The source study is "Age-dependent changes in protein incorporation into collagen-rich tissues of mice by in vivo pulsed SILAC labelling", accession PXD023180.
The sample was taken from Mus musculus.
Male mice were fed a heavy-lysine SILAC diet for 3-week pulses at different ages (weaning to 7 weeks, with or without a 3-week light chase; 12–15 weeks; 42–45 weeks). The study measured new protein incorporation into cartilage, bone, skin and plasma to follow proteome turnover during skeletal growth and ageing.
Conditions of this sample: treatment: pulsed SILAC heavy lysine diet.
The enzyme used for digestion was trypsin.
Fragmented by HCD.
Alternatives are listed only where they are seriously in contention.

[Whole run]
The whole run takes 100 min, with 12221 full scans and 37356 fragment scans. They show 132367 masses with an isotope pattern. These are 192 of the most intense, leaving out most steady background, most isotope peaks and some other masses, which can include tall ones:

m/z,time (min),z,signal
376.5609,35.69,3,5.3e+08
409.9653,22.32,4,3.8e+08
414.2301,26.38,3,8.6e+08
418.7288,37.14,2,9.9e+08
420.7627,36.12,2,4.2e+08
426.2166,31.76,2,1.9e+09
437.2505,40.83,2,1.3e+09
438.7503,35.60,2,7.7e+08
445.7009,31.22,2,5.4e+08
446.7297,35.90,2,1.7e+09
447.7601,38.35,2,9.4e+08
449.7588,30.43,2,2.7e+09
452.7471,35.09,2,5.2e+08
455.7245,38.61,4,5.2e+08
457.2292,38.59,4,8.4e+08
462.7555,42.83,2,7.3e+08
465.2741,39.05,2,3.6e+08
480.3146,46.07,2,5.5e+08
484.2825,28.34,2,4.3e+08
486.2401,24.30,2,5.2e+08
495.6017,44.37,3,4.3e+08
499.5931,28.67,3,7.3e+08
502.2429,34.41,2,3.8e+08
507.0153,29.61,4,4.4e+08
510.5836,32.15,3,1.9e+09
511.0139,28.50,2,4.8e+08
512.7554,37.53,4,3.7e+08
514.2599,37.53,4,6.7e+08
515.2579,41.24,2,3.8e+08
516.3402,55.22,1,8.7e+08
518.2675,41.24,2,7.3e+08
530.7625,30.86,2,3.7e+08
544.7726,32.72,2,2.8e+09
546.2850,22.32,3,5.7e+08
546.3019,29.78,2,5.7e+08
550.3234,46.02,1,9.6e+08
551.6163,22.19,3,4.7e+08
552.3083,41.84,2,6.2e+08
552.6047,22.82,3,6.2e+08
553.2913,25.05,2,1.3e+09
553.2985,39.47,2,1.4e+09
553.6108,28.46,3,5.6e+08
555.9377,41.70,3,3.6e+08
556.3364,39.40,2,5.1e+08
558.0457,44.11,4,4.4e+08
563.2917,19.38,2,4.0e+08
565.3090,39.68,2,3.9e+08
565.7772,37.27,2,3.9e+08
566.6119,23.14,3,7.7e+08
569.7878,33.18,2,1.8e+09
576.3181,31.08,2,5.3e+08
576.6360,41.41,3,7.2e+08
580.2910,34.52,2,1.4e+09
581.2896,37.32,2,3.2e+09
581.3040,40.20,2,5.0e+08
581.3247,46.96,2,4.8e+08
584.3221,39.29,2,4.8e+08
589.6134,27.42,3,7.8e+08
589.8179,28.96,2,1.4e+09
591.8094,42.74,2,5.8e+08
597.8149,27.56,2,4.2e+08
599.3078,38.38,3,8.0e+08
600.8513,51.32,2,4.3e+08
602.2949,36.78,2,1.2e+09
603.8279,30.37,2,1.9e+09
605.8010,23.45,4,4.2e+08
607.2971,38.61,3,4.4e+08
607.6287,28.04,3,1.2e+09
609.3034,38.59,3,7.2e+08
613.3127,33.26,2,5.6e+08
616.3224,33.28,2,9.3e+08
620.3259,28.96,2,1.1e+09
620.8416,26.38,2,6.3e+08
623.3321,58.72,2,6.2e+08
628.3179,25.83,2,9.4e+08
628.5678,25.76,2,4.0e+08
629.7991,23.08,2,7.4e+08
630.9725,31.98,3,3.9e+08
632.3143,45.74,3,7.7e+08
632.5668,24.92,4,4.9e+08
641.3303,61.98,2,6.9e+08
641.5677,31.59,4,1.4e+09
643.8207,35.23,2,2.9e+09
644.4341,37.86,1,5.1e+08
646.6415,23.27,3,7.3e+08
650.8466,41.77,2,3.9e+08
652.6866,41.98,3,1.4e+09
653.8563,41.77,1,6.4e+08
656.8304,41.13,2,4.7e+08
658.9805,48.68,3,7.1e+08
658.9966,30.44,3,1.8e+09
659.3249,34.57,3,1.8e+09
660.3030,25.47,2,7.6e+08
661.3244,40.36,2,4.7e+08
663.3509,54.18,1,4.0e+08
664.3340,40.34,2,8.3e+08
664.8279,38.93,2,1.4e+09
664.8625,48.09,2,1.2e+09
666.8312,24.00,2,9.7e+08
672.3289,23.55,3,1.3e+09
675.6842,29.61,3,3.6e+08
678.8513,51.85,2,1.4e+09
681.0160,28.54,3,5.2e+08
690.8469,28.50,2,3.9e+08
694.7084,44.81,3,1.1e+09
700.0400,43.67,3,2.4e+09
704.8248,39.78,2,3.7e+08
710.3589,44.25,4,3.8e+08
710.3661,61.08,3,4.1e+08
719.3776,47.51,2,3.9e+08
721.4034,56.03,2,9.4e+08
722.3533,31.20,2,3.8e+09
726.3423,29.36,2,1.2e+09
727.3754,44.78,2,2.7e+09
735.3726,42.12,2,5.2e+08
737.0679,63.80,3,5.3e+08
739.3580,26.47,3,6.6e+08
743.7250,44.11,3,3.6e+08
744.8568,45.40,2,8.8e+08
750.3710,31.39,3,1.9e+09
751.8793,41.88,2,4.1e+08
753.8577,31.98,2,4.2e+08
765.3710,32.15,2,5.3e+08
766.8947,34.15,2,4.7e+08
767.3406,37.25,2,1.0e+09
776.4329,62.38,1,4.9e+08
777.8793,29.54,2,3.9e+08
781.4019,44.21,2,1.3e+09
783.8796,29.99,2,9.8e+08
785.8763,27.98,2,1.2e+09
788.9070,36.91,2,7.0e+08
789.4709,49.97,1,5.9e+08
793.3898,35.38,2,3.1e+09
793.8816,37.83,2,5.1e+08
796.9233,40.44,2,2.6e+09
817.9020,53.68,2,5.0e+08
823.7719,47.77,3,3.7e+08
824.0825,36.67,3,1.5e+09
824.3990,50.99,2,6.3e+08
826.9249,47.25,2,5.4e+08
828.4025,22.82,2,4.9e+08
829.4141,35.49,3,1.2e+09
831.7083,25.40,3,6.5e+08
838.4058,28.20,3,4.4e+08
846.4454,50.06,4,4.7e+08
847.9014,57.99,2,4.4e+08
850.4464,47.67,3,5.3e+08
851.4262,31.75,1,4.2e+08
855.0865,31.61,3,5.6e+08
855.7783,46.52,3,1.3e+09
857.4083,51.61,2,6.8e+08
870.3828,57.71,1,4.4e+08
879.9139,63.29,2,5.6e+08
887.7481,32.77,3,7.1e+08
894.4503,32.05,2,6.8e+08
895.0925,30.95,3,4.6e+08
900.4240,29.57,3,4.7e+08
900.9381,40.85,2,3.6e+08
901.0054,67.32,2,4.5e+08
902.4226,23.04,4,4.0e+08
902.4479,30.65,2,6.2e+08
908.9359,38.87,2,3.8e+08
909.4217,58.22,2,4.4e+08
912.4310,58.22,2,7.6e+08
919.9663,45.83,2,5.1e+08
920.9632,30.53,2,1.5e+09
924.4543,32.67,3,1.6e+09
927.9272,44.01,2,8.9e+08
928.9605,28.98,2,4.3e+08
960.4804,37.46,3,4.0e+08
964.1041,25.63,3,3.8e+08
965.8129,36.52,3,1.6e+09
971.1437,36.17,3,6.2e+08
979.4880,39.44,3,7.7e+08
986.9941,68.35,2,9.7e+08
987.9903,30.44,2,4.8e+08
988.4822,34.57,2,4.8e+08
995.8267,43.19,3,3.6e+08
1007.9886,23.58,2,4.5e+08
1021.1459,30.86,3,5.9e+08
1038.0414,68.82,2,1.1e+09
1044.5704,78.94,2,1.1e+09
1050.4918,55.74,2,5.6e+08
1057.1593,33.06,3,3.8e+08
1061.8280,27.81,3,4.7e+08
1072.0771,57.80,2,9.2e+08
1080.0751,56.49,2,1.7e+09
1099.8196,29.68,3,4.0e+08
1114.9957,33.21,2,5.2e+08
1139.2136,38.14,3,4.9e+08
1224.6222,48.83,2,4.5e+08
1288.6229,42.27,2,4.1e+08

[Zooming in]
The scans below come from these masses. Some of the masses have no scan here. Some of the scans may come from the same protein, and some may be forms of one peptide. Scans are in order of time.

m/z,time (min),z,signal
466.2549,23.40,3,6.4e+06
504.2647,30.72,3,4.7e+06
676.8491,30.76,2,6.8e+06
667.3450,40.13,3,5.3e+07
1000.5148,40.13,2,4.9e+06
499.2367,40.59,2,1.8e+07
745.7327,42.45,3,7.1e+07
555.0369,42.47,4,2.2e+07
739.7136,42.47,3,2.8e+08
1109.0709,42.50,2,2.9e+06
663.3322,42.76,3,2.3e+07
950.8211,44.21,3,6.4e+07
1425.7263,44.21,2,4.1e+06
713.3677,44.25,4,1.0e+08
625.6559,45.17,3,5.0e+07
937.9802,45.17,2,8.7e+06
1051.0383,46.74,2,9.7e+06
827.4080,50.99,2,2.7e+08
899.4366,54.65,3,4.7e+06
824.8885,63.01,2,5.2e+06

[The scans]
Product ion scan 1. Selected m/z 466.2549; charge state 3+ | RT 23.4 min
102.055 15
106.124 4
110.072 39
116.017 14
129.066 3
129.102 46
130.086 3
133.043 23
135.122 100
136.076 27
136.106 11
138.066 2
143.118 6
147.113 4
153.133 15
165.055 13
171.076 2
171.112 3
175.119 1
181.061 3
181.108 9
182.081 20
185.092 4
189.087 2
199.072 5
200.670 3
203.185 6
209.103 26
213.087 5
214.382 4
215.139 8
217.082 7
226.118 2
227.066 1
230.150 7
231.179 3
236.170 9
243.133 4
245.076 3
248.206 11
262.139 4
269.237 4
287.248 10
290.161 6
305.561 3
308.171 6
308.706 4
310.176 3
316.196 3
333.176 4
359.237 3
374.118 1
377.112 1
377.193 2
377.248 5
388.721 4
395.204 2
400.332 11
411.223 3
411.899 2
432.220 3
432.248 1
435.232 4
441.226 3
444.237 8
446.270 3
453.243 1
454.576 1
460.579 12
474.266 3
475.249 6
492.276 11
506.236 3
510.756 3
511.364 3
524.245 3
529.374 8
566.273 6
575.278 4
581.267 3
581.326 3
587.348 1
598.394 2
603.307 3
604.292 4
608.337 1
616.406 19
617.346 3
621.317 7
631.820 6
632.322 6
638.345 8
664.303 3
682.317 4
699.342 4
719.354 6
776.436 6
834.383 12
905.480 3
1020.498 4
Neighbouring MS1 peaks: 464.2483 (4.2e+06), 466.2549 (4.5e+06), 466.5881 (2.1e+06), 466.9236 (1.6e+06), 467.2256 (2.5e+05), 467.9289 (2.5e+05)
Putative peptide: K(+6)LEDEC(cam)SELK(+6)K(+6) (99%)
Ions assigned: 102.055 (immonium E), 133.043 (immonium C(cam)), 135.122 (y1-H2O), 136.106 (y1-NH3), 153.133 (y1), 200.670 (y3^2+), 231.179 (b2-NH3), 248.206 (b2), 269.237 (y2-H2O), 287.248 (y2), 308.706 (y5^2+), 359.237 (b3-H2O), 374.118 (internal EDE), 377.112 (internal EC(cam)S), 377.248 (b3), 388.721 (y6^2+), 400.332 (y3), 444.237 (y7-H2O^2+), 453.243 (y7^2+), 460.579 (parent-NH3^3+), 474.266 (b4-H2O), 475.249 (b4-NH3), 492.276 (b4), 510.756 (y8^2+), 511.364 (y4-H2O), 529.374 (y4), 566.273 (y9-H2O^2+), 575.278 (y9^2+), 598.394 (y5-H2O), 603.307 (b5-H2O), 604.292 (b5-NH3), 616.406 (y5), 621.317 (b5), 631.820 (y10^2+), 632.322 (y10^2+ M+1), 776.436 (y6), 905.480 (y7), 1020.498 (y8)

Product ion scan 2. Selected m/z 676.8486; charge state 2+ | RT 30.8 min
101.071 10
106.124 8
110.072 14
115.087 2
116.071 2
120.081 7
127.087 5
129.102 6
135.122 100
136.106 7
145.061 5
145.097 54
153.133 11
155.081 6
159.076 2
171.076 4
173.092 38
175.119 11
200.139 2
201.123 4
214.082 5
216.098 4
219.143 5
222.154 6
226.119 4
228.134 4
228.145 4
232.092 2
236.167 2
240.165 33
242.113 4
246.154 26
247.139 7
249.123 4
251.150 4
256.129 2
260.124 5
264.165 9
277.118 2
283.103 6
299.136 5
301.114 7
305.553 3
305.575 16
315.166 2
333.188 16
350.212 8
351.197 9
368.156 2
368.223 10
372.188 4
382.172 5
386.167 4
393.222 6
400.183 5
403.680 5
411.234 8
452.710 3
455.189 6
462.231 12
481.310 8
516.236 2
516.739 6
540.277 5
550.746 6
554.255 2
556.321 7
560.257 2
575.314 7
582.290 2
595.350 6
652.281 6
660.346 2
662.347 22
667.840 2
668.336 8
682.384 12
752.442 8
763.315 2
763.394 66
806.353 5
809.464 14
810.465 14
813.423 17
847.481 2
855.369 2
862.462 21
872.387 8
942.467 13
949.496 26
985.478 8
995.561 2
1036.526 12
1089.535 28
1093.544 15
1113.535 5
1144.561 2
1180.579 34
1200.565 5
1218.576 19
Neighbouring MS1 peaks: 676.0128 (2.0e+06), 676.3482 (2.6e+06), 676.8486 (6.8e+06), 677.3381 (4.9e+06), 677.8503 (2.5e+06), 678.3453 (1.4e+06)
Putative peptide: K(+6)EFEMSNLQSK(+6) (99%)
Ions assigned: 101.071 (immonium Q), 120.081 (immonium F), 135.122 (y1-H2O), 136.106 (y1-NH3), 153.133 (y1), 222.154 (y2-H2O), 240.165 (y2), 246.154 (b2-H2O), 247.139 (b2-NH3), 264.165 (b2), 315.166 (internal SNL), 350.212 (y3-H2O), 351.197 (y3-NH3), 368.223 (y3), 393.222 (b3-H2O), 411.234 (b3), 481.310 (y4), 540.277 (b4), 595.350 (y5), 667.840 (parent-H2O^2+), 668.336 (parent-NH3^2+), 682.384 (y6), 813.423 (y7), 855.369 (b7-NH3), 872.387 (b7), 942.467 (y8), 985.478 (b8), 1089.535 (y9), 1113.535 (b9), 1200.565 (b10), 1218.576 (y10)

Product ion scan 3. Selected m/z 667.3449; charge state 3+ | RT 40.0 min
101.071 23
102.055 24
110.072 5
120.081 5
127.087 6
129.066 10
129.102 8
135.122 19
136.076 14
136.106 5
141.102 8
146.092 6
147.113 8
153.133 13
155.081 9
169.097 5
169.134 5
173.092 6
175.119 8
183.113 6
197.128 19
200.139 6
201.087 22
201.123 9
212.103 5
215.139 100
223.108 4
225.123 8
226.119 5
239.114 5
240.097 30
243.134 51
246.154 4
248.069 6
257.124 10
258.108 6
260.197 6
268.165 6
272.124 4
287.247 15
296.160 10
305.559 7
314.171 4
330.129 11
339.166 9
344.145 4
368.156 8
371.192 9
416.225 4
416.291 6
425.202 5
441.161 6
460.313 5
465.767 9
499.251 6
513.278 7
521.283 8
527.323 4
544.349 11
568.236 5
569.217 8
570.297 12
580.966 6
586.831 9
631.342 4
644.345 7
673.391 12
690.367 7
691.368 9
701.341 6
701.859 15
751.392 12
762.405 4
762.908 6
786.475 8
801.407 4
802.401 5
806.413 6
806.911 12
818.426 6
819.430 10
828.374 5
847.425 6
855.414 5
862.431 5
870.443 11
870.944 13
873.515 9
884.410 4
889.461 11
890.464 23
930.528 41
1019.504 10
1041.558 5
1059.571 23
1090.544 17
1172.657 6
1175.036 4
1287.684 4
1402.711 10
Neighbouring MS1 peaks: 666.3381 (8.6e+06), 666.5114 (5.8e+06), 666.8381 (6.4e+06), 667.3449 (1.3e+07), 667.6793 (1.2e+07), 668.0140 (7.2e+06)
Putative peptide: LEQQVDDLEGSLEQEK(+6)K(+6) (99%)
Ions assigned: 101.071 (immonium Q), 102.055 (immonium E), 135.122 (y1-H2O), 136.106 (y1-NH3), 153.133 (y1), 183.113 (internal SL-H2O), 201.123 (internal SL), 215.139 (a2), 225.123 (b2-H2O), 240.097 (internal EQ-H2O), 243.134 (b2), 257.124 (internal QQ), 258.108 (internal EQ), 287.247 (y2), 330.129 (internal VDD), 344.145 (internal DDL), 371.192 (b3), 416.291 (y3), 465.767 (y8^2+), 499.251 (b4), 521.283 (y9-H2O^2+), 527.323 (y4-NH3), 544.349 (y4), 586.831 (y10^2+), 644.345 (y11^2+), 673.391 (y5), 701.859 (y12^2+), 751.392 (y13^2+), 786.475 (y6), 806.413 (y14-H2O^2+), 806.911 (y14-NH3^2+), 828.374 (b7), 870.443 (y15-H2O^2+), 870.944 (y15-NH3^2+), 873.515 (y7), 930.528 (y8), 1041.558 (y9-H2O), 1059.571 (y9), 1172.657 (y10), 1287.684 (y11), 1402.711 (y12)

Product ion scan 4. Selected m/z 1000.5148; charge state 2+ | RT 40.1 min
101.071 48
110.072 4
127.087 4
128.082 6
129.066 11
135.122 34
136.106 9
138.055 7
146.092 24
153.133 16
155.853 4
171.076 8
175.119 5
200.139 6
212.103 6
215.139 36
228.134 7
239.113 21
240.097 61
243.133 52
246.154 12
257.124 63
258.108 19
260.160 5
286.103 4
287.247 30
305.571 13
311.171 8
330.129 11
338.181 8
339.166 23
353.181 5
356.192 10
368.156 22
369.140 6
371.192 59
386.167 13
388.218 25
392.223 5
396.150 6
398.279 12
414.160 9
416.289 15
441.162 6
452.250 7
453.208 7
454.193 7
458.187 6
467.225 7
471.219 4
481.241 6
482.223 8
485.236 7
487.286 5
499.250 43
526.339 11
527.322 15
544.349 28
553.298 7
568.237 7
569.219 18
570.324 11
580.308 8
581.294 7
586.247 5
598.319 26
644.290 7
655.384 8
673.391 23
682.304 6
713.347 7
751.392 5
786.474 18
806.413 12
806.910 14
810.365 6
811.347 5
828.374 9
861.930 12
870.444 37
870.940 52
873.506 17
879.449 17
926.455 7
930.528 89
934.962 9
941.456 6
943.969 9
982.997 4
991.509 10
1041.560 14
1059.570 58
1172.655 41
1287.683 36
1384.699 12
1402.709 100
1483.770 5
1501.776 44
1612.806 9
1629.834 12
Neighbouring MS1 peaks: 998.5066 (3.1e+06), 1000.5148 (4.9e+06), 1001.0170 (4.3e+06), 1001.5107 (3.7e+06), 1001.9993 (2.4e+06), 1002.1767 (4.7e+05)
The same neutral mass as scan 3, at another charge and at about the same time. The peaks in common include that scan's y6, y7, y8, y9, y10, y11, y12 and y13^2+.
Putative peptide: LEQQVDDLEGSLEQEK(+6)K(+6) (99%)
Ions assigned: 101.071 (immonium Q), 135.122 (y1-H2O), 136.106 (y1-NH3), 153.133 (y1), 200.139 (internal QV-CO), 215.139 (a2), 228.134 (internal QV), 240.097 (internal EQ-H2O), 243.133 (b2), 257.124 (internal QQ), 258.108 (internal EQ), 287.247 (y2), 330.129 (internal VDD), 353.181 (b3-H2O), 356.192 (internal QQV), 368.156 (internal EQQ-H2O), 371.192 (b3), 386.167 (internal EQQ), 392.223 (internal QEK(+6)), 398.279 (y3-H2O), 416.289 (y3), 458.187 (internal QVDD), 471.219 (internal QQVD), 481.241 (b4-H2O), 482.223 (b4-NH3), 485.236 (internal EQQV), 499.250 (b4), 526.339 (y4-H2O), 527.322 (y4-NH3), 544.349 (y4), 570.324 (a5), 580.308 (b5-H2O), 581.294 (b5-NH3), 598.319 (b5), 655.384 (y5-H2O), 673.391 (y5), 713.347 (b6), 751.392 (y13^2+), 786.474 (y6), 806.413 (y14-H2O^2+), 806.910 (y14-NH3^2+), 810.365 (b7-H2O), 811.347 (b7-NH3), 828.374 (b7), 870.444 (y15-H2O^2+), 870.940 (y15-NH3^2+), 873.506 (y7), 879.449 (y15^2+), 930.528 (y8), 934.962 (y16-H2O^2+), 941.456 (b8), 943.969 (y16^2+), 991.509 (parent-H2O^2+), 1041.560 (y9-H2O), 1059.570 (y9), 1172.655 (y10), 1287.683 (y11), 1384.699 (y12-H2O), 1402.709 (y12), 1483.770 (y13-H2O), 1501.776 (y13), 1612.806 (y14-NH3), 1629.834 (y14)

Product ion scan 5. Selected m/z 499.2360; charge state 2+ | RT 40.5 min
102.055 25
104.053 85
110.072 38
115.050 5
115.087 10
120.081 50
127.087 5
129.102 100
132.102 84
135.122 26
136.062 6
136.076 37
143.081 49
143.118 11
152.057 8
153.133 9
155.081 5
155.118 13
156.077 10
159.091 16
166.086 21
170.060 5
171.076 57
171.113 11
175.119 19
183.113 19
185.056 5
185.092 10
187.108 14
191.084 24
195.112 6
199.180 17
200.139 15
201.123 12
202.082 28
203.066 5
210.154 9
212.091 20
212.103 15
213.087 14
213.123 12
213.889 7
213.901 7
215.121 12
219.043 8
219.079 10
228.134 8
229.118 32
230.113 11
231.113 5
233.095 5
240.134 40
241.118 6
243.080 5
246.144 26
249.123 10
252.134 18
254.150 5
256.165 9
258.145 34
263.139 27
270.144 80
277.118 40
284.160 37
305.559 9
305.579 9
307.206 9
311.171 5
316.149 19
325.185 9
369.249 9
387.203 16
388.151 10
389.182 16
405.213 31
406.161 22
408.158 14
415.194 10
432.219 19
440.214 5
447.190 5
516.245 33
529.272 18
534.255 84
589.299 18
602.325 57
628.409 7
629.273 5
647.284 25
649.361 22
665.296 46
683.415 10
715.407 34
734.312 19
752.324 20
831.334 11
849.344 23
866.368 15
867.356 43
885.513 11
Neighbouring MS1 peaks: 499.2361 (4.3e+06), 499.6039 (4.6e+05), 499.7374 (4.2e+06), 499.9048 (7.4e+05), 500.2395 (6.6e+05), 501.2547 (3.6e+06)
Putative peptide: KEFEMSNL (99%)
Ions assigned: 102.055 (immonium E), 104.053 (immonium M), 120.081 (immonium F), 132.102 (y1), 228.134 (y2-H2O), 229.118 (y2-NH3), 240.134 (b2-H2O), 241.118 (b2-NH3), 246.144 (y2), 258.145 (b2), 316.149 (y3-NH3), 387.203 (b3-H2O), 388.151 (internal EFE-H2O), 405.213 (b3), 406.161 (internal EFE), 408.158 (internal FEM), 447.190 (y4-NH3), 516.245 (b4-H2O), 534.255 (b4), 647.284 (b5-H2O), 665.296 (b5), 734.312 (b6-H2O), 752.324 (b6), 849.344 (b7-NH3), 866.368 (b7)

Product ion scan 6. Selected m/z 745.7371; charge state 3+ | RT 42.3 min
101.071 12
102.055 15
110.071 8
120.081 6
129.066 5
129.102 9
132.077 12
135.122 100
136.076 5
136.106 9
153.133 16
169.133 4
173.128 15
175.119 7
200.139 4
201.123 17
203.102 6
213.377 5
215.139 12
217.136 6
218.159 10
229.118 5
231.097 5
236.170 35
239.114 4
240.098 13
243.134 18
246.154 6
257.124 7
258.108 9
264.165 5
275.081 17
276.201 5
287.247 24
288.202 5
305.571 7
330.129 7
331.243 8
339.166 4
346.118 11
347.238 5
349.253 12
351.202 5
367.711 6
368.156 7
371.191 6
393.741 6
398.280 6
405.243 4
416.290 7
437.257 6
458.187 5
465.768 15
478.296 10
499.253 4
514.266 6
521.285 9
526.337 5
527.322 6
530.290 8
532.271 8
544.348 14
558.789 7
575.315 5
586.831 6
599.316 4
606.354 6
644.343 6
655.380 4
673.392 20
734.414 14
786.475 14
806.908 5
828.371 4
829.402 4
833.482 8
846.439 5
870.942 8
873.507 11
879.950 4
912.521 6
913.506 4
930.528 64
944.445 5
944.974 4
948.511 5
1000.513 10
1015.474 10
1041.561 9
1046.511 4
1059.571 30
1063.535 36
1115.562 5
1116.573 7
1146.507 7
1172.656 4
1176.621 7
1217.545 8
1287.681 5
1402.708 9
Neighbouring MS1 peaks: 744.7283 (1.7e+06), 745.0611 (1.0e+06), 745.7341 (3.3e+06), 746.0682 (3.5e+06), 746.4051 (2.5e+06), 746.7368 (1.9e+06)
Against scan 4, this peptide measures about 235.17 Da heavier. The peaks in common include that scan's y5, y6, y7, y8, y9, y10, y11 and y12. Moved by the same mass: scan 4's b2 to 478.296 (b4 here), b3 to 606.354 (b5 here), b4 to 734.414 (b6 here), b5 to 833.482 (b7 here), b6 to 948.511 (b8 here).
Putative peptide: TK(+6)LEQQVDDLEGSLEQEK(+6)K(+6) (90%)
Ions assigned: 101.071 (immonium Q), 102.055 (immonium E), 135.122 (y1-H2O), 136.106 (y1-NH3), 153.133 (y1), 173.128 (internal SL-CO), 201.123 (internal SL), 215.139 (internal LE-CO), 218.159 (b2-H2O), 229.118 (internal DL), 236.170 (b2), 240.098 (internal EQ-H2O), 243.134 (internal LE), 257.124 (internal QQ), 258.108 (internal EQ), 264.165 (y4-NH3^2+), 287.247 (y2), 330.129 (internal VDD), 331.243 (b3-H2O), 349.253 (b3), 367.711 (b6^2+), 371.191 (internal LEQ), 393.741 (y6^2+), 398.280 (y3-H2O), 416.290 (y3), 437.257 (y7^2+), 458.187 (internal QVDD), 465.768 (y8^2+), 478.296 (b4), 499.253 (internal LEQQ), 521.285 (y9-H2O^2+), 526.337 (y4-H2O), 527.322 (y4-NH3), 530.290 (y9^2+), 532.271 (b9^2+), 544.348 (y4), 586.831 (y10^2+), 606.354 (b5), 644.343 (y11^2+), 655.380 (y5-H2O), 673.392 (y5), 734.414 (b6), 786.475 (y6), 806.908 (y14-NH3^2+), 833.482 (b7), 870.942 (y15-NH3^2+), 873.507 (y7), 912.521 (y8-H2O), 913.506 (y8-NH3), 930.528 (y8), 948.511 (b8), 1000.513 (y17^2+), 1041.561 (y9-H2O), 1046.511 (b9-NH3), 1059.571 (y9), 1063.535 (b9), 1172.656 (y10), 1176.621 (b10), 1287.681 (y11), 1402.708 (y12)

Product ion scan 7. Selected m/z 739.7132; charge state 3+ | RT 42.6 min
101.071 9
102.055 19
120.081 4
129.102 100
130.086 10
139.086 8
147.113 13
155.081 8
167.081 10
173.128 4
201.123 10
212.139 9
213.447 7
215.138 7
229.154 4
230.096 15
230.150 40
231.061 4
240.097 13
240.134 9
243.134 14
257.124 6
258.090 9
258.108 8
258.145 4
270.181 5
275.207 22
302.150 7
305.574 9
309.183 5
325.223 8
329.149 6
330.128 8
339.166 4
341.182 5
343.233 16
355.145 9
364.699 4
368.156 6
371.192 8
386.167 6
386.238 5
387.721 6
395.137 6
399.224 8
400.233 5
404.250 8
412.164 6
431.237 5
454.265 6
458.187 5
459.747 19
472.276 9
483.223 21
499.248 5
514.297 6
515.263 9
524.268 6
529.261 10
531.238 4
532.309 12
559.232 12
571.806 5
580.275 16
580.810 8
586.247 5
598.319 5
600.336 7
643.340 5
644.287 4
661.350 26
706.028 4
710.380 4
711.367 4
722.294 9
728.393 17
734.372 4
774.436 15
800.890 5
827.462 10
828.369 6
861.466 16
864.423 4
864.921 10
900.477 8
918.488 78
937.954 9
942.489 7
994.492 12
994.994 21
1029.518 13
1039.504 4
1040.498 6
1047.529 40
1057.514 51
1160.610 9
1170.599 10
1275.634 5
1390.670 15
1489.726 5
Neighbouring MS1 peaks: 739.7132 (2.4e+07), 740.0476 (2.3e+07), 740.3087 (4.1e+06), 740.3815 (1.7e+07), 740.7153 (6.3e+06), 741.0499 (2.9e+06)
Putative peptide: TKLEQQVDDLEGSLEQEKK (99%)
Ions assigned: 101.071 (immonium Q), 102.055 (immonium E), 129.102 (y1-H2O), 130.086 (y1-NH3), 147.113 (y1), 173.128 (internal SL-CO), 201.123 (internal SL), 212.139 (b2-H2O), 215.138 (internal LE-CO), 230.150 (b2), 231.061 (internal DD), 240.097 (internal EQ-H2O), 243.134 (internal LE), 257.124 (internal QQ), 258.108 (internal EQ), 258.145 (y4-NH3^2+), 275.207 (y2), 325.223 (b3-H2O), 330.128 (internal VDD), 343.233 (b3), 364.699 (b6^2+), 368.156 (internal EQQ-H2O), 371.192 (internal LEQ), 386.167 (internal EQQ), 386.238 (y3-H2O), 387.721 (y6^2+), 404.250 (y3), 431.237 (y7^2+), 454.265 (b4-H2O), 458.187 (internal QVDD), 459.747 (y8^2+), 472.276 (b4), 499.248 (internal LEQQ), 514.297 (y4-H2O), 515.263 (y9-H2O^2+), 524.268 (y9^2+), 529.261 (b9^2+), 532.309 (y4), 571.806 (y10-H2O^2+), 580.810 (y10^2+), 600.336 (b5), 643.340 (y5-H2O), 661.350 (y5), 706.028 (y18^3+), 710.380 (b6-H2O), 711.367 (b6-NH3), 728.393 (b6), 774.436 (y6), 800.890 (y14-NH3^2+), 827.462 (b7), 861.466 (y7), 864.423 (y15-H2O^2+), 864.921 (y15-NH3^2+), 900.477 (y8-H2O), 918.488 (y8), 937.954 (y16^2+), 942.489 (b8), 994.492 (y17^2+), 994.994 (y17^2+ M+1), 1029.518 (y9-H2O), 1039.504 (b9-H2O), 1047.529 (y9), 1057.514 (b9), 1160.610 (y10), 1170.599 (b10), 1275.634 (y11), 1390.670 (y12), 1489.726 (y13)

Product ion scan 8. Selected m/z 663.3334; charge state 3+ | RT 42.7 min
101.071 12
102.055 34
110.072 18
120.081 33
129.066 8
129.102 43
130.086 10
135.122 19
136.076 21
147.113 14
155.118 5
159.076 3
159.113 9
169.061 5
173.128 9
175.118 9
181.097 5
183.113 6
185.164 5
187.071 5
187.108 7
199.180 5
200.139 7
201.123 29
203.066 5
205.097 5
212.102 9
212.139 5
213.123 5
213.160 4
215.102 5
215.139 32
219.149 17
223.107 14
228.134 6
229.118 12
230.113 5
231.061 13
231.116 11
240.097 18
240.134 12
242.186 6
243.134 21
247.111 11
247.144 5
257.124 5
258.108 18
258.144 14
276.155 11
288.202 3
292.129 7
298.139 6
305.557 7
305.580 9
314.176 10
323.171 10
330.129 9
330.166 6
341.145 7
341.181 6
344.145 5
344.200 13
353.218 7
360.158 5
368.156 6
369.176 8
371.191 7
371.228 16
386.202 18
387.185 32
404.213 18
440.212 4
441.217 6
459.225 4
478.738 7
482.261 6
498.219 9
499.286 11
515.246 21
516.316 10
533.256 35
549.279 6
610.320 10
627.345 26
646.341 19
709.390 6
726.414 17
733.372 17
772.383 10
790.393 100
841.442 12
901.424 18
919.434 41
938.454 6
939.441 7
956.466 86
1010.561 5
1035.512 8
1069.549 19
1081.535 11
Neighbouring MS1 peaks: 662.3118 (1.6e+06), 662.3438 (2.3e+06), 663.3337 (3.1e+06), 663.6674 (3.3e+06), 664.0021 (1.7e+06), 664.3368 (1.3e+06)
Putative peptide: KLEQQVDDLEGSLEQEK (99%)
Ions assigned: 101.071 (immonium Q), 102.055 (immonium E), 129.102 (y1-H2O), 130.086 (y1-NH3), 147.113 (y1), 159.076 (internal EG-CO), 169.061 (internal EG-H2O), 173.128 (internal SL-CO), 183.113 (internal SL-H2O), 187.071 (internal EG), 187.108 (internal VD-CO), 200.139 (internal QV-CO), 201.123 (internal SL), 203.066 (internal DD-CO), 215.102 (internal VD), 215.139 (internal LE-CO), 228.134 (internal QV), 229.118 (internal DL), 230.113 (internal EQ-CO), 231.061 (internal DD), 240.097 (internal EQ-H2O), 242.186 (b2), 243.134 (internal LE), 257.124 (internal QQ), 258.108 (internal EQ), 258.144 (y2-H2O), 276.155 (y2), 314.176 (b5^2+), 330.129 (internal VDD), 330.166 (internal SLE), 344.145 (internal DDL), 353.218 (b3-H2O), 371.191 (internal LEQ), 371.228 (b3), 386.202 (y3-H2O), 387.185 (y3-NH3), 404.213 (y3), 478.738 (b8^2+), 482.261 (b4-NH3), 499.286 (b4), 515.246 (y4-H2O), 533.256 (y4), 610.320 (b5-NH3), 627.345 (b5), 646.341 (y5), 709.390 (b6-NH3), 726.414 (b6), 733.372 (y6), 772.383 (y7-H2O), 790.393 (y7), 841.442 (b7), 901.424 (y8-H2O), 919.434 (y8), 938.454 (b8-H2O), 939.441 (b8-NH3), 956.466 (b8), 1069.549 (b9)

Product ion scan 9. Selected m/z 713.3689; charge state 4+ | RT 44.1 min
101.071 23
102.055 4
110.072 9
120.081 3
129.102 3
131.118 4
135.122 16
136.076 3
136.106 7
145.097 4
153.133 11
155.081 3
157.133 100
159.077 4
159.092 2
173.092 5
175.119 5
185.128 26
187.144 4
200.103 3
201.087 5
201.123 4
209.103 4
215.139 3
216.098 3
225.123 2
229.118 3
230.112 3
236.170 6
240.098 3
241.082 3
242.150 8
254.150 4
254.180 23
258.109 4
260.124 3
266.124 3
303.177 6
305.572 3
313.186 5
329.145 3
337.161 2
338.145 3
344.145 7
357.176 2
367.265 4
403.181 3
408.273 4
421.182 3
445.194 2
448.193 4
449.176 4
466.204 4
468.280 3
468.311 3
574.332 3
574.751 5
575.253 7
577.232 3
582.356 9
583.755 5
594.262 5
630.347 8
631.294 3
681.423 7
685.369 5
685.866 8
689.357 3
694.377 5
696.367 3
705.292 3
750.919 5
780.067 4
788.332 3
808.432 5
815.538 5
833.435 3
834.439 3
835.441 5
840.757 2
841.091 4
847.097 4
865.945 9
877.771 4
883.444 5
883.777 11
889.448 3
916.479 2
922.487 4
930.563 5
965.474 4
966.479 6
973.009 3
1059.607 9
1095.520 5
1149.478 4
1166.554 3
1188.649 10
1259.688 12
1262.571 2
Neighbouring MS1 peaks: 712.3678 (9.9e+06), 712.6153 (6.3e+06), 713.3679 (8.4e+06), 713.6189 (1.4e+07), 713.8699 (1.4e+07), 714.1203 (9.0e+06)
Putative peptide: ALQEAHQQTLDDLQAEEDK(+6)VNTLTK(+6) (99%)
Ions assigned: 101.071 (immonium Q), 102.055 (immonium E), 110.072 (immonium H), 135.122 (y1-H2O), 136.106 (y1-NH3), 153.133 (y1), 157.133 (a2), 173.092 (internal EA-CO), 185.128 (b2), 187.144 (internal TL-CO), 200.103 (internal QA), 201.087 (internal EA), 201.123 (internal LD-CO), 209.103 (internal AH), 215.139 (internal TL), 216.098 (internal NT), 229.118 (internal LD), 230.112 (internal QT), 236.170 (y2-H2O), 240.098 (internal QE-H2O), 242.150 (internal LQ), 254.180 (y2), 258.109 (internal QE), 266.124 (internal HQ), 313.186 (b3), 329.145 (internal QEA), 337.161 (internal AHQ), 338.145 (internal EAH), 344.145 (internal LDD), 357.176 (internal DLQ), 367.265 (y3), 408.273 (y7^2+), 445.194 (internal TLDD), 466.204 (internal QEAH), 468.311 (y4), 582.356 (y5), 630.347 (y11^2+), 681.423 (y6), 685.369 (y12-H2O^2+), 685.866 (y12-NH3^2+), 694.377 (y12^2+), 750.919 (y13^2+), 780.067 (y20^3+), 808.432 (y14^2+), 815.538 (y7), 865.945 (y15^2+), 889.448 (y23^3+), 922.487 (y16^2+), 930.563 (y8), 973.009 (y17^2+), 1059.607 (y9), 1188.649 (y10), 1259.688 (y11)

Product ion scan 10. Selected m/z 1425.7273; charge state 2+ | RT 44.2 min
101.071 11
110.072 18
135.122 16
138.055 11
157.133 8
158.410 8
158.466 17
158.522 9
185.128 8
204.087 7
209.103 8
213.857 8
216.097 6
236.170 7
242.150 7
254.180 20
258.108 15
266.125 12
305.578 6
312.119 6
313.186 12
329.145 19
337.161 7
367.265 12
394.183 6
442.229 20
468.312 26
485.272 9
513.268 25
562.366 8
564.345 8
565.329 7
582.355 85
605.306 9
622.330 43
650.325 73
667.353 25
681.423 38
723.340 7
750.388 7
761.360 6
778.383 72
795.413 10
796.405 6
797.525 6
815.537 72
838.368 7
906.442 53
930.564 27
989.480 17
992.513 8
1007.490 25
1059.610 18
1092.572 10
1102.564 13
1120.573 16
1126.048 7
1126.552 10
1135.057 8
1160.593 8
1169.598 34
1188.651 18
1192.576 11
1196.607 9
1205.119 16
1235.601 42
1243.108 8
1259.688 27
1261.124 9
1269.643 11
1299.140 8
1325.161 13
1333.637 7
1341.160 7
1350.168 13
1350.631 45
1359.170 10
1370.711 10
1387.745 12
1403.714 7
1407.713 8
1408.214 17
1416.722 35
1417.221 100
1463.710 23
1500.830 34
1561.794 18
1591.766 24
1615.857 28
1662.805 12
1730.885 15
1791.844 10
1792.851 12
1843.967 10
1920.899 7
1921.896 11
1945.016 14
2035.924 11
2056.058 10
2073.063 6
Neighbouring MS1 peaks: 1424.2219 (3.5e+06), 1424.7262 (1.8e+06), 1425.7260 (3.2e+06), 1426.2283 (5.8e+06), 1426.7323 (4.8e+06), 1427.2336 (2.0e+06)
Same neutral mass as scan 9, at another charge and at about the same time. The peaks in common include that scan's y4, y5, y6, y7, y8, y9, y10 and y11.
Putative peptide: ALQEAHQQTLDDLQAEEDK(+6)VNTLTK(+6) (99%)
Ions assigned: 101.071 (immonium Q), 110.072 (immonium H), 135.122 (y1-H2O), 157.133 (a2), 185.128 (b2), 209.103 (internal AH), 216.097 (internal NT), 236.170 (y2-H2O), 242.150 (internal LQ), 254.180 (y2), 258.108 (internal QE), 266.125 (internal HQ), 313.186 (b3), 329.145 (internal QEA), 337.161 (internal AHQ), 367.265 (y3), 394.183 (internal HQQ), 442.229 (b4), 468.312 (y4), 485.272 (a5), 513.268 (b5), 564.345 (y5-H2O), 565.329 (y5-NH3), 582.355 (y5), 622.330 (a6), 650.325 (b6), 681.423 (y6), 750.388 (a7), 761.360 (b7-NH3), 778.383 (b7), 797.525 (y7-H2O), 815.537 (y7), 906.442 (b8), 930.564 (y8), 989.480 (b9-H2O), 1007.490 (b9), 1059.610 (y9), 1092.572 (a10), 1102.564 (b10-H2O), 1120.573 (b10), 1126.048 (b20-H2O^2+), 1126.552 (b20-H2O^2+ M+1), 1135.057 (b20^2+), 1160.593 (y20-H2O^2+), 1169.598 (y20^2+), 1188.651 (y10), 1196.607 (y21-NH3^2+), 1205.119 (y21^2+), 1235.601 (b11), 1259.688 (y11), 1261.124 (y22-NH3^2+), 1269.643 (y22^2+), 1299.140 (b23^2+), 1325.161 (y23-NH3^2+), 1341.160 (b24-NH3^2+), 1350.631 (b12), 1370.711 (y12-NH3), 1387.745 (y12), 1416.722 (parent-H2O^2+), 1417.221 (parent-NH3^2+), 1463.710 (b13), 1500.830 (y13), 1591.766 (b14), 1615.857 (y14), 1662.805 (b15), 1730.885 (y15), 1791.844 (b16), 1792.851 (b16 M+1), 1843.967 (y16), 1920.899 (b17), 1921.896 (b17 M+1), 1945.016 (y17), 2035.924 (b18), 2056.058 (y18-NH3), 2073.063 (y18)

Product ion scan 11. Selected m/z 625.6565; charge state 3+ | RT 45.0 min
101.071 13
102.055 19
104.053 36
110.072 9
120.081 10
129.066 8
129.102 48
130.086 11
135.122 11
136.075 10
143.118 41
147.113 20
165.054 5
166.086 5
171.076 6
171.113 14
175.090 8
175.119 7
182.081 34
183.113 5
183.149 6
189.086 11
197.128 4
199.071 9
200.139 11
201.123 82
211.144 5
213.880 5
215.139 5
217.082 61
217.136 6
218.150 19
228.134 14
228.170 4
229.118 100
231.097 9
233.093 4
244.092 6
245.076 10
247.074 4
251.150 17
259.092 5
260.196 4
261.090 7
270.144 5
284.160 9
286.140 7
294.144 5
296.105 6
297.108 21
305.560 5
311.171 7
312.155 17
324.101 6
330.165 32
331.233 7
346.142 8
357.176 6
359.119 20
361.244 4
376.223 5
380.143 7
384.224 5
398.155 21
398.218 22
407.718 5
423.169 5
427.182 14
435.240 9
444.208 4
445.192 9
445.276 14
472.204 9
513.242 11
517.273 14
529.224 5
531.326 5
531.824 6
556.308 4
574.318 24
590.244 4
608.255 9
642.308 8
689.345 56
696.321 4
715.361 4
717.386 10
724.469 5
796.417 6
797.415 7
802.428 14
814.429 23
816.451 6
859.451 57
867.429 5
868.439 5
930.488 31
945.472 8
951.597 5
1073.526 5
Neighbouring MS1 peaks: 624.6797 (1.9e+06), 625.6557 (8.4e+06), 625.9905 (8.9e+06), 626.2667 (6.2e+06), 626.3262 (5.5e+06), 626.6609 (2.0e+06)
Putative peptide: VKNLTEEMAGLDENIAK (99%)
Ions assigned: 102.055 (immonium E), 104.053 (immonium M), 129.102 (y1-H2O), 130.086 (y1-NH3), 147.113 (y1), 200.139 (y2-H2O), 201.123 (y2-NH3), 211.144 (b2-NH3), 218.150 (y2), 228.170 (b2), 286.140 (internal GLD), 331.233 (y3), 357.176 (internal ENI), 359.119 (internal DEN), 407.718 (b7^2+), 445.276 (y4), 472.204 (internal LDEN), 556.308 (y5-H2O), 574.318 (y5), 689.345 (y6), 796.417 (b7-H2O), 802.428 (y7), 814.429 (b7), 859.451 (y8), 930.488 (y9), 945.472 (b8), 1073.526 (b10)

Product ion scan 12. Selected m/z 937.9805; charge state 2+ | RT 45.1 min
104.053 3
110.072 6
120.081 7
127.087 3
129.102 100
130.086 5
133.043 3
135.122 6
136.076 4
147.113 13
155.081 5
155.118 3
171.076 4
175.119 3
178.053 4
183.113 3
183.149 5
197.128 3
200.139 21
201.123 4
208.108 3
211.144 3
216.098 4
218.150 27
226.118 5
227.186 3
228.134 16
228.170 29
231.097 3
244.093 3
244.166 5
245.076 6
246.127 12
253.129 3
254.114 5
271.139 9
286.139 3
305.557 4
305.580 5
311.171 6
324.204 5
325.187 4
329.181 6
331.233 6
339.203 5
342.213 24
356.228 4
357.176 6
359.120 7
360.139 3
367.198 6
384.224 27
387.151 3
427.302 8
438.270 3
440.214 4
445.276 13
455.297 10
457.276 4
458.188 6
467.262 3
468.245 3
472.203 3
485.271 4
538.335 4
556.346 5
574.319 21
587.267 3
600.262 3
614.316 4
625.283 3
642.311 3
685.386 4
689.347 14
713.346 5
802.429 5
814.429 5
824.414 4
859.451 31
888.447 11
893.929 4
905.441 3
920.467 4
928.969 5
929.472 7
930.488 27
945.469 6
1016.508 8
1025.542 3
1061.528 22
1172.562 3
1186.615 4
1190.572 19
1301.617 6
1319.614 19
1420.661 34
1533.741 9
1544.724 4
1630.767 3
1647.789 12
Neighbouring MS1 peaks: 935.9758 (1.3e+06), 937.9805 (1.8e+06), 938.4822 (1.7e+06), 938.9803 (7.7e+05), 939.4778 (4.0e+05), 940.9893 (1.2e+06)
The same neutral mass as scan 11, at another charge and at about the same time. Recurring here: scan 11's y2, y3, y4, y5, y6, y7, y8 and y9.
Putative peptide: VKNLTEEMAGLDENIAK (99%)
Ions assigned: 104.053 (immonium M), 129.102 (y1-H2O), 130.086 (y1-NH3), 147.113 (y1), 200.139 (y2-H2O), 201.123 (y2-NH3), 211.144 (b2-NH3), 216.098 (internal EN-CO), 218.150 (y2), 228.134 (internal NL), 228.170 (b2), 231.097 (internal TE), 244.093 (internal EN), 245.076 (internal DE), 286.139 (internal GLD), 311.171 (internal NLT-H2O), 324.204 (b3-H2O), 325.187 (b3-NH3), 329.181 (internal NLT), 331.233 (y3), 342.213 (b3), 356.228 (internal KNL), 357.176 (internal ENI), 359.120 (internal DEN), 360.139 (internal TEE), 427.302 (a4), 438.270 (b4-NH3), 445.276 (y4), 455.297 (b4), 457.276 (internal KNLT), 472.203 (internal LDEN), 538.335 (b5-H2O), 556.346 (b5), 574.319 (y5), 685.386 (b6), 689.347 (y6), 802.429 (y7), 814.429 (b7), 859.451 (y8), 888.447 (y16^2+), 928.969 (parent-H2O^2+), 929.472 (parent-NH3^2+), 930.488 (y9), 945.469 (b8), 1016.508 (b9), 1061.528 (y10), 1172.562 (y11-H2O), 1186.615 (b11), 1190.572 (y11), 1319.614 (y12), 1420.661 (y13), 1533.741 (y14), 1544.724 (b14), 1630.767 (y15-NH3), 1647.789 (y15)

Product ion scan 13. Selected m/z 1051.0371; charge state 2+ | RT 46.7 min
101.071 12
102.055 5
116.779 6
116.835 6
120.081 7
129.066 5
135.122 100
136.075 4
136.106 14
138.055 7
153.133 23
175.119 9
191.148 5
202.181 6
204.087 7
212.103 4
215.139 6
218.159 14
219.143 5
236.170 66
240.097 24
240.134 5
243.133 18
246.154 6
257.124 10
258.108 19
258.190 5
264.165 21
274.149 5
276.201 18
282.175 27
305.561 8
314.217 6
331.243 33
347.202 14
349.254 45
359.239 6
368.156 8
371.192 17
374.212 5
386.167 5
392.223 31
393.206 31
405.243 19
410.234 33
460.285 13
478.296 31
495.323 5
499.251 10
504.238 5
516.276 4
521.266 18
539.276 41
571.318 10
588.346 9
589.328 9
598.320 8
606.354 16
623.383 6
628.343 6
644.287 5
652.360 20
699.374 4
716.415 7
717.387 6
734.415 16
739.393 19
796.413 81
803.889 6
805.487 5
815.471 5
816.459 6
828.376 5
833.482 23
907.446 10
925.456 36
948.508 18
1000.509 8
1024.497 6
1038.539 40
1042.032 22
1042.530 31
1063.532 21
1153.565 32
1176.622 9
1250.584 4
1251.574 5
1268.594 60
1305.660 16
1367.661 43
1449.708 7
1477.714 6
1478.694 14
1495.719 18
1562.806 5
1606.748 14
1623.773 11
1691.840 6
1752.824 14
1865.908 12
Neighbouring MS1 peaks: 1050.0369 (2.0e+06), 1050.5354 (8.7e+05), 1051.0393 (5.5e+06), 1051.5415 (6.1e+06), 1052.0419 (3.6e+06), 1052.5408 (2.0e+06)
Relative to scan 6, the neutral mass is about 134.13 Da lighter. Shared peaks include scan 6's b4, b5, b6, b7, b8, b9, b10 and y1. Moved by the same mass: that scan's y6 to 652.360 (y5 here), y7 to 739.393 (y6 here), y8 to 796.413 (y7 here), y9 to 925.456 (y8 here), y10 to 1038.539 (y9 here).
Putative peptide: TK(+6)LEQQVDDLEGSLEQEK(+6) (99%)
Ions assigned: 101.071 (immonium Q), 102.055 (immonium E), 135.122 (y1-H2O), 136.106 (y1-NH3), 153.133 (y1), 215.139 (internal LE-CO), 218.159 (b2-H2O), 219.143 (b2-NH3), 236.170 (b2), 240.097 (internal EQ-H2O), 243.133 (internal LE), 257.124 (internal QQ), 258.108 (internal EQ), 264.165 (y2-H2O), 282.175 (y2), 331.243 (b3-H2O), 349.254 (b3), 368.156 (internal EQQ-H2O), 371.192 (internal LEQ), 386.167 (internal EQQ), 392.223 (y3-H2O), 393.206 (y3-NH3), 410.234 (y3), 460.285 (b4-H2O), 478.296 (b4), 499.251 (internal LEQQ), 521.266 (y4-H2O), 539.276 (y4), 588.346 (b5-H2O), 589.328 (b5-NH3), 606.354 (b5), 652.360 (y5), 717.387 (b6-NH3), 734.415 (b6), 739.393 (y6), 796.413 (y7), 805.487 (a7), 815.471 (b7-H2O), 816.459 (b7-NH3), 833.482 (b7), 907.446 (y8-H2O), 925.456 (y8), 948.508 (b8), 1000.509 (y17^2+), 1038.539 (y9), 1042.032 (parent-H2O^2+), 1042.530 (parent-NH3^2+), 1063.532 (b9), 1153.565 (y10), 1176.622 (b10), 1250.584 (y11-H2O), 1251.574 (y11-NH3), 1268.594 (y11), 1305.660 (b11), 1367.661 (y12), 1449.708 (b13), 1477.714 (y13-H2O), 1478.694 (y13-NH3), 1495.719 (y13), 1562.806 (b14), 1606.748 (y14-NH3), 1623.773 (y14), 1691.840 (b15), 1752.824 (y15), 1865.908 (y16)

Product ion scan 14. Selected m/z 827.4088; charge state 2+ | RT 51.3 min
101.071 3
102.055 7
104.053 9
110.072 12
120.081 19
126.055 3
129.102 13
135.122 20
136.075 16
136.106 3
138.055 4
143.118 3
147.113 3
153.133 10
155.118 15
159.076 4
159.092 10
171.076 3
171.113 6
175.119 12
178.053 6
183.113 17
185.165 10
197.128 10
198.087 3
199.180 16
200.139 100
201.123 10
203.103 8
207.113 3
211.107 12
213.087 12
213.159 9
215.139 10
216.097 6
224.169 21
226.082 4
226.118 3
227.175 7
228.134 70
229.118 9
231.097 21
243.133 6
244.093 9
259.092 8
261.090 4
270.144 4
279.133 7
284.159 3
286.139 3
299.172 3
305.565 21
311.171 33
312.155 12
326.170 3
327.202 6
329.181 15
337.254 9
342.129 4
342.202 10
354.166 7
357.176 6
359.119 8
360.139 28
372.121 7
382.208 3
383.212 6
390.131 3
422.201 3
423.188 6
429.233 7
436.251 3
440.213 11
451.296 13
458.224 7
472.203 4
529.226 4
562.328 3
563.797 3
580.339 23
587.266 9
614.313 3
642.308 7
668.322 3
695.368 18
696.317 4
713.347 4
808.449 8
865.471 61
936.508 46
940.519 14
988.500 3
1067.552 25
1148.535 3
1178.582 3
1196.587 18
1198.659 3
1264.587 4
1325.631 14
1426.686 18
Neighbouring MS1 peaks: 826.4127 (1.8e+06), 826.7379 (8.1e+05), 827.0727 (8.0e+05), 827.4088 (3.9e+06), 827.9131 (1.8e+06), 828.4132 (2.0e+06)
Putative peptide: NLTEEMAGLDENIAK(+6) (99%)
Ions assigned: 102.055 (immonium E), 104.053 (immonium M), 135.122 (y1-H2O), 136.106 (y1-NH3), 143.118 (internal GL-CO), 153.133 (y1), 171.113 (internal GL), 197.128 (internal LT-H2O), 200.139 (a2), 201.123 (internal LD-CO), 203.103 (internal TE-CO), 211.107 (b2-NH3), 213.087 (internal TE-H2O), 215.139 (internal LT), 216.097 (internal EN-CO), 224.169 (y2), 226.082 (internal EN-H2O), 228.134 (b2), 229.118 (internal LD), 231.097 (internal TE), 244.093 (internal EN), 259.092 (internal EE), 261.090 (internal EM), 286.139 (internal GLD), 299.172 (internal NIA), 311.171 (b3-H2O), 312.155 (b3-NH3), 329.181 (b3), 337.254 (y3), 342.129 (internal TEE-H2O), 357.176 (internal ENI), 359.119 (internal DEN), 360.139 (internal TEE), 372.121 (internal EEM-H2O), 390.131 (internal EEM), 440.213 (b4-H2O), 451.296 (y4), 458.224 (b4), 472.203 (internal LDEN), 562.328 (y5-H2O), 580.339 (y5), 587.266 (b5), 695.368 (y6), 808.449 (y7), 865.471 (y8), 936.508 (y9), 1067.552 (y10), 1178.582 (y11-H2O), 1196.587 (y11), 1325.631 (y12), 1426.686 (y13)

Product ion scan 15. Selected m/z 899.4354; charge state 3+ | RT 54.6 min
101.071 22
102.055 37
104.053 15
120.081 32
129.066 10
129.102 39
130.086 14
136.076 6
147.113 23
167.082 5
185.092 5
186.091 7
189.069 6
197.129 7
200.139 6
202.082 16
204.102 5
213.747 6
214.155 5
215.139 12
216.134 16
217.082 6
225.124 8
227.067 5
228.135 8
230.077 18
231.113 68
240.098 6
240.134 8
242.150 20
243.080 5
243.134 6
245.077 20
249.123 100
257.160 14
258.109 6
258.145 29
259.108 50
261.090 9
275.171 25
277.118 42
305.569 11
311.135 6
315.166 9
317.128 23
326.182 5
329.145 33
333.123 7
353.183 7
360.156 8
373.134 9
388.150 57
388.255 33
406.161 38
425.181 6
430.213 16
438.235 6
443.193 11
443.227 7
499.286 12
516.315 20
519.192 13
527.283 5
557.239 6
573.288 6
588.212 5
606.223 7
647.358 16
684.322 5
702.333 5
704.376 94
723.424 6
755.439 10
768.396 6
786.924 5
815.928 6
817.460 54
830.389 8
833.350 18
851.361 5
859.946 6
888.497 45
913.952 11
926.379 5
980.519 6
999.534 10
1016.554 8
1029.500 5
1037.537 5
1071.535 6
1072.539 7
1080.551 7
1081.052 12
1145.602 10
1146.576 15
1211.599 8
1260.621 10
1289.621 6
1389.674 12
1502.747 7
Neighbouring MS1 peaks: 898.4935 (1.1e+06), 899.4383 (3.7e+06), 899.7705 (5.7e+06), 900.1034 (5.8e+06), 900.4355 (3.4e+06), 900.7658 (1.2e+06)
Putative peptide: EFEMSNLQSKIEDEQALGMQLQK (99%)
Ions assigned: 101.071 (immonium Q), 102.055 (a1), 104.053 (immonium M), 120.081 (immonium F), 129.102 (y1-H2O), 130.086 (y1-NH3), 147.113 (y1), 189.069 (internal GM), 200.139 (internal NL-CO), 202.082 (internal SN), 214.155 (internal LQ-CO), 215.139 (internal IE-CO), 216.134 (internal SK), 217.082 (internal ED-CO), 225.124 (internal IE-H2O), 227.067 (internal ED-H2O), 228.135 (internal NL), 240.098 (internal EQ-H2O), 242.150 (internal LQ), 243.080 (internal EM-H2O), 243.134 (internal IE), 245.077 (internal ED), 249.123 (a2), 257.160 (y2-H2O), 258.109 (internal EQ), 258.145 (y2-NH3), 259.108 (b2-H2O), 261.090 (internal EM), 275.171 (y2), 277.118 (b2), 311.135 (internal EQA-H2O), 315.166 (internal SNL), 317.128 (internal GMQ), 329.145 (internal EQA), 333.123 (internal MSN), 373.134 (internal DEQ), 388.150 (b3-H2O), 388.255 (y3), 406.161 (b3), 430.213 (internal LGMQ), 443.227 (internal SNLQ), 499.286 (y4-NH3), 516.315 (y4), 519.192 (b4-H2O), 606.223 (b5-H2O), 647.358 (y5), 704.376 (y6), 815.928 (y14^2+), 817.460 (y7), 833.350 (b7-H2O), 851.361 (b7), 888.497 (y8), 999.534 (y9-NH3), 1016.554 (y9), 1080.551 (y19^2+), 1081.052 (y19^2+ M+1), 1145.602 (y10), 1260.621 (y11), 1289.621 (b11-H2O), 1389.674 (y12), 1502.747 (y13)

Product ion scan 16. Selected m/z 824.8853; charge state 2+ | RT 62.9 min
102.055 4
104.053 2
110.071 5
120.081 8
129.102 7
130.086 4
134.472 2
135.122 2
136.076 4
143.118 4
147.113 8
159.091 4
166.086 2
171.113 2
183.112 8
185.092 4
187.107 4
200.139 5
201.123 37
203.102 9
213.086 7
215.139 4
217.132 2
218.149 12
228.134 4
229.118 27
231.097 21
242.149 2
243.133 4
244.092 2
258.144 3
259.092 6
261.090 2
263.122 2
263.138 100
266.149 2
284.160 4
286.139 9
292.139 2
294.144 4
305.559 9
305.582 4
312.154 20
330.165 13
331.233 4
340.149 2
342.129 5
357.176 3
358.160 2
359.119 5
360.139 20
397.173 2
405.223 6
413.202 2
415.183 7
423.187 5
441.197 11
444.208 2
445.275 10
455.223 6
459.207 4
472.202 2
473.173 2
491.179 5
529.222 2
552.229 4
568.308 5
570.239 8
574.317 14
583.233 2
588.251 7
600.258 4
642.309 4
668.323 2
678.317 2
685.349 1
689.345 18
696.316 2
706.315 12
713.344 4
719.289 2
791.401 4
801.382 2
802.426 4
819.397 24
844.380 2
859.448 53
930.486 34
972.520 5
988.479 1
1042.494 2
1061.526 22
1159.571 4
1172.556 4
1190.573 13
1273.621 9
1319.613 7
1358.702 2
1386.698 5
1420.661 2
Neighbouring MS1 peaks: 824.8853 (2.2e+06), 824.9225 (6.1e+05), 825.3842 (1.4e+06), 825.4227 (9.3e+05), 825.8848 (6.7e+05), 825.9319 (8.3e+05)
Compared with scan 12, the neutral mass is about 226.19 Da lighter. Shared peaks include that scan's y6, y7, y8, y9, y10, y11, y12 and y13. Shifted by that mass: scan 12's b6 to 459.207 (b4 here), b7 to 588.251 (b5 here), b8 to 719.289 (b6 here).
Putative peptide: N(deam)LTEEMAGLDENIAK (90%)
Ions assigned: 102.055 (immonium E), 104.053 (immonium M), 129.102 (y1-H2O), 130.086 (y1-NH3), 143.118 (internal GL-CO), 147.113 (y1), 171.113 (internal GL), 200.139 (y2-H2O), 201.123 (a2), 203.102 (internal TE-CO), 213.086 (internal TE-H2O), 215.139 (internal LT), 218.149 (y2), 228.134 (internal NI), 229.118 (b2), 231.097 (internal TE), 242.149 (internal AGL), 244.092 (internal EN), 259.092 (internal EE), 261.090 (internal EM), 286.139 (internal GLD), 312.154 (b3-H2O), 330.165 (b3), 331.233 (y3), 340.149 (internal LDE-H2O), 342.129 (internal TEE-H2O), 357.176 (internal ENI), 358.160 (internal LDE), 359.119 (internal DEN), 360.139 (internal TEE), 415.183 (internal GLDE), 441.197 (b4-H2O), 445.275 (y4), 459.207 (b4), 472.202 (internal LDEN), 491.179 (internal TEEM), 570.239 (b5-H2O), 574.317 (y5), 588.251 (b5), 689.345 (y6), 719.289 (b6), 802.426 (y7), 859.448 (y8), 930.486 (y9), 1061.526 (y10), 1172.556 (y11-H2O), 1190.573 (y11), 1319.613 (y12), 1420.661 (y13)

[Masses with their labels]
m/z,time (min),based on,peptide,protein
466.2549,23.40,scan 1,K(+6)LEDEC(cam)SELK(+6)K(+6),Myh4 (or a close relative)
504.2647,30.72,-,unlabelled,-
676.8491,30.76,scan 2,K(+6)EFEMSNLQSK(+6),Myh4 (or a close relative)
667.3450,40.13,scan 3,LEQQVDDLEGSLEQEK(+6)K(+6),Myh4 (or a close relative)
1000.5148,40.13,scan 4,LEQQVDDLEGSLEQEK(+6)K(+6),Myh4 (or a close relative)
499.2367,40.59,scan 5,KEFEMSNL,Myh4 (or a close relative)
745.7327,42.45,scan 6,TK(+6)LEQQVDDLEGSLEQEK(+6)K(+6),Myh4 (or a close relative)
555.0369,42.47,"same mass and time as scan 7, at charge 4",TKLEQQVDDLEGSLEQEKK,Myh4 (or a close relative)
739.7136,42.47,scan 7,TKLEQQVDDLEGSLEQEKK,Myh4 (or a close relative)
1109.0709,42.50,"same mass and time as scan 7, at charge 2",TKLEQQVDDLEGSLEQEKK,Myh4 (or a close relative)
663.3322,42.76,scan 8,KLEQQVDDLEGSLEQEK,Myh4 (or a close relative)
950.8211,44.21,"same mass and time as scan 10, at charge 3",ALQEAHQQTLDDLQAEEDK(+6)VNTLTK(+6),Myh4 (or a close relative)
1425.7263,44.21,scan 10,ALQEAHQQTLDDLQAEEDK(+6)VNTLTK(+6),Myh4 (or a close relative)
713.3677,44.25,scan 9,ALQEAHQQTLDDLQAEEDK(+6)VNTLTK(+6),Myh4 (or a close relative)
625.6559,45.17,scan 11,VKNLTEEMAGLDENIAK,Myh4 (or a close relative)
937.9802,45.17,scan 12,VKNLTEEMAGLDENIAK,Myh4 (or a close relative)
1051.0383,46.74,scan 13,TK(+6)LEQQVDDLEGSLEQEK(+6),Myh4 (or a close relative)
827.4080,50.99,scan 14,NLTEEMAGLDENIAK(+6),Myh4 (or a close relative)
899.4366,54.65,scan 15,EFEMSNLQSKIEDEQALGMQLQK,Myh4 (or a close relative)
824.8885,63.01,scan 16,N(deam)LTEEMAGLDENIAK,Myh4 (or a close relative)

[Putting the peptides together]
- Scans 1, 2, 3, 4, 5, 6, 7, 8, 9, 10, 11, 12, 13, 14, 15 and 16: 11 peptides of Myosin-4 (Myh4, Q5SX39). These scans cover residues 946-956, 979-995, 1002-1026, 1029-1047 and 1087-1110 of its 1939 residues. Each could also come from a close relative.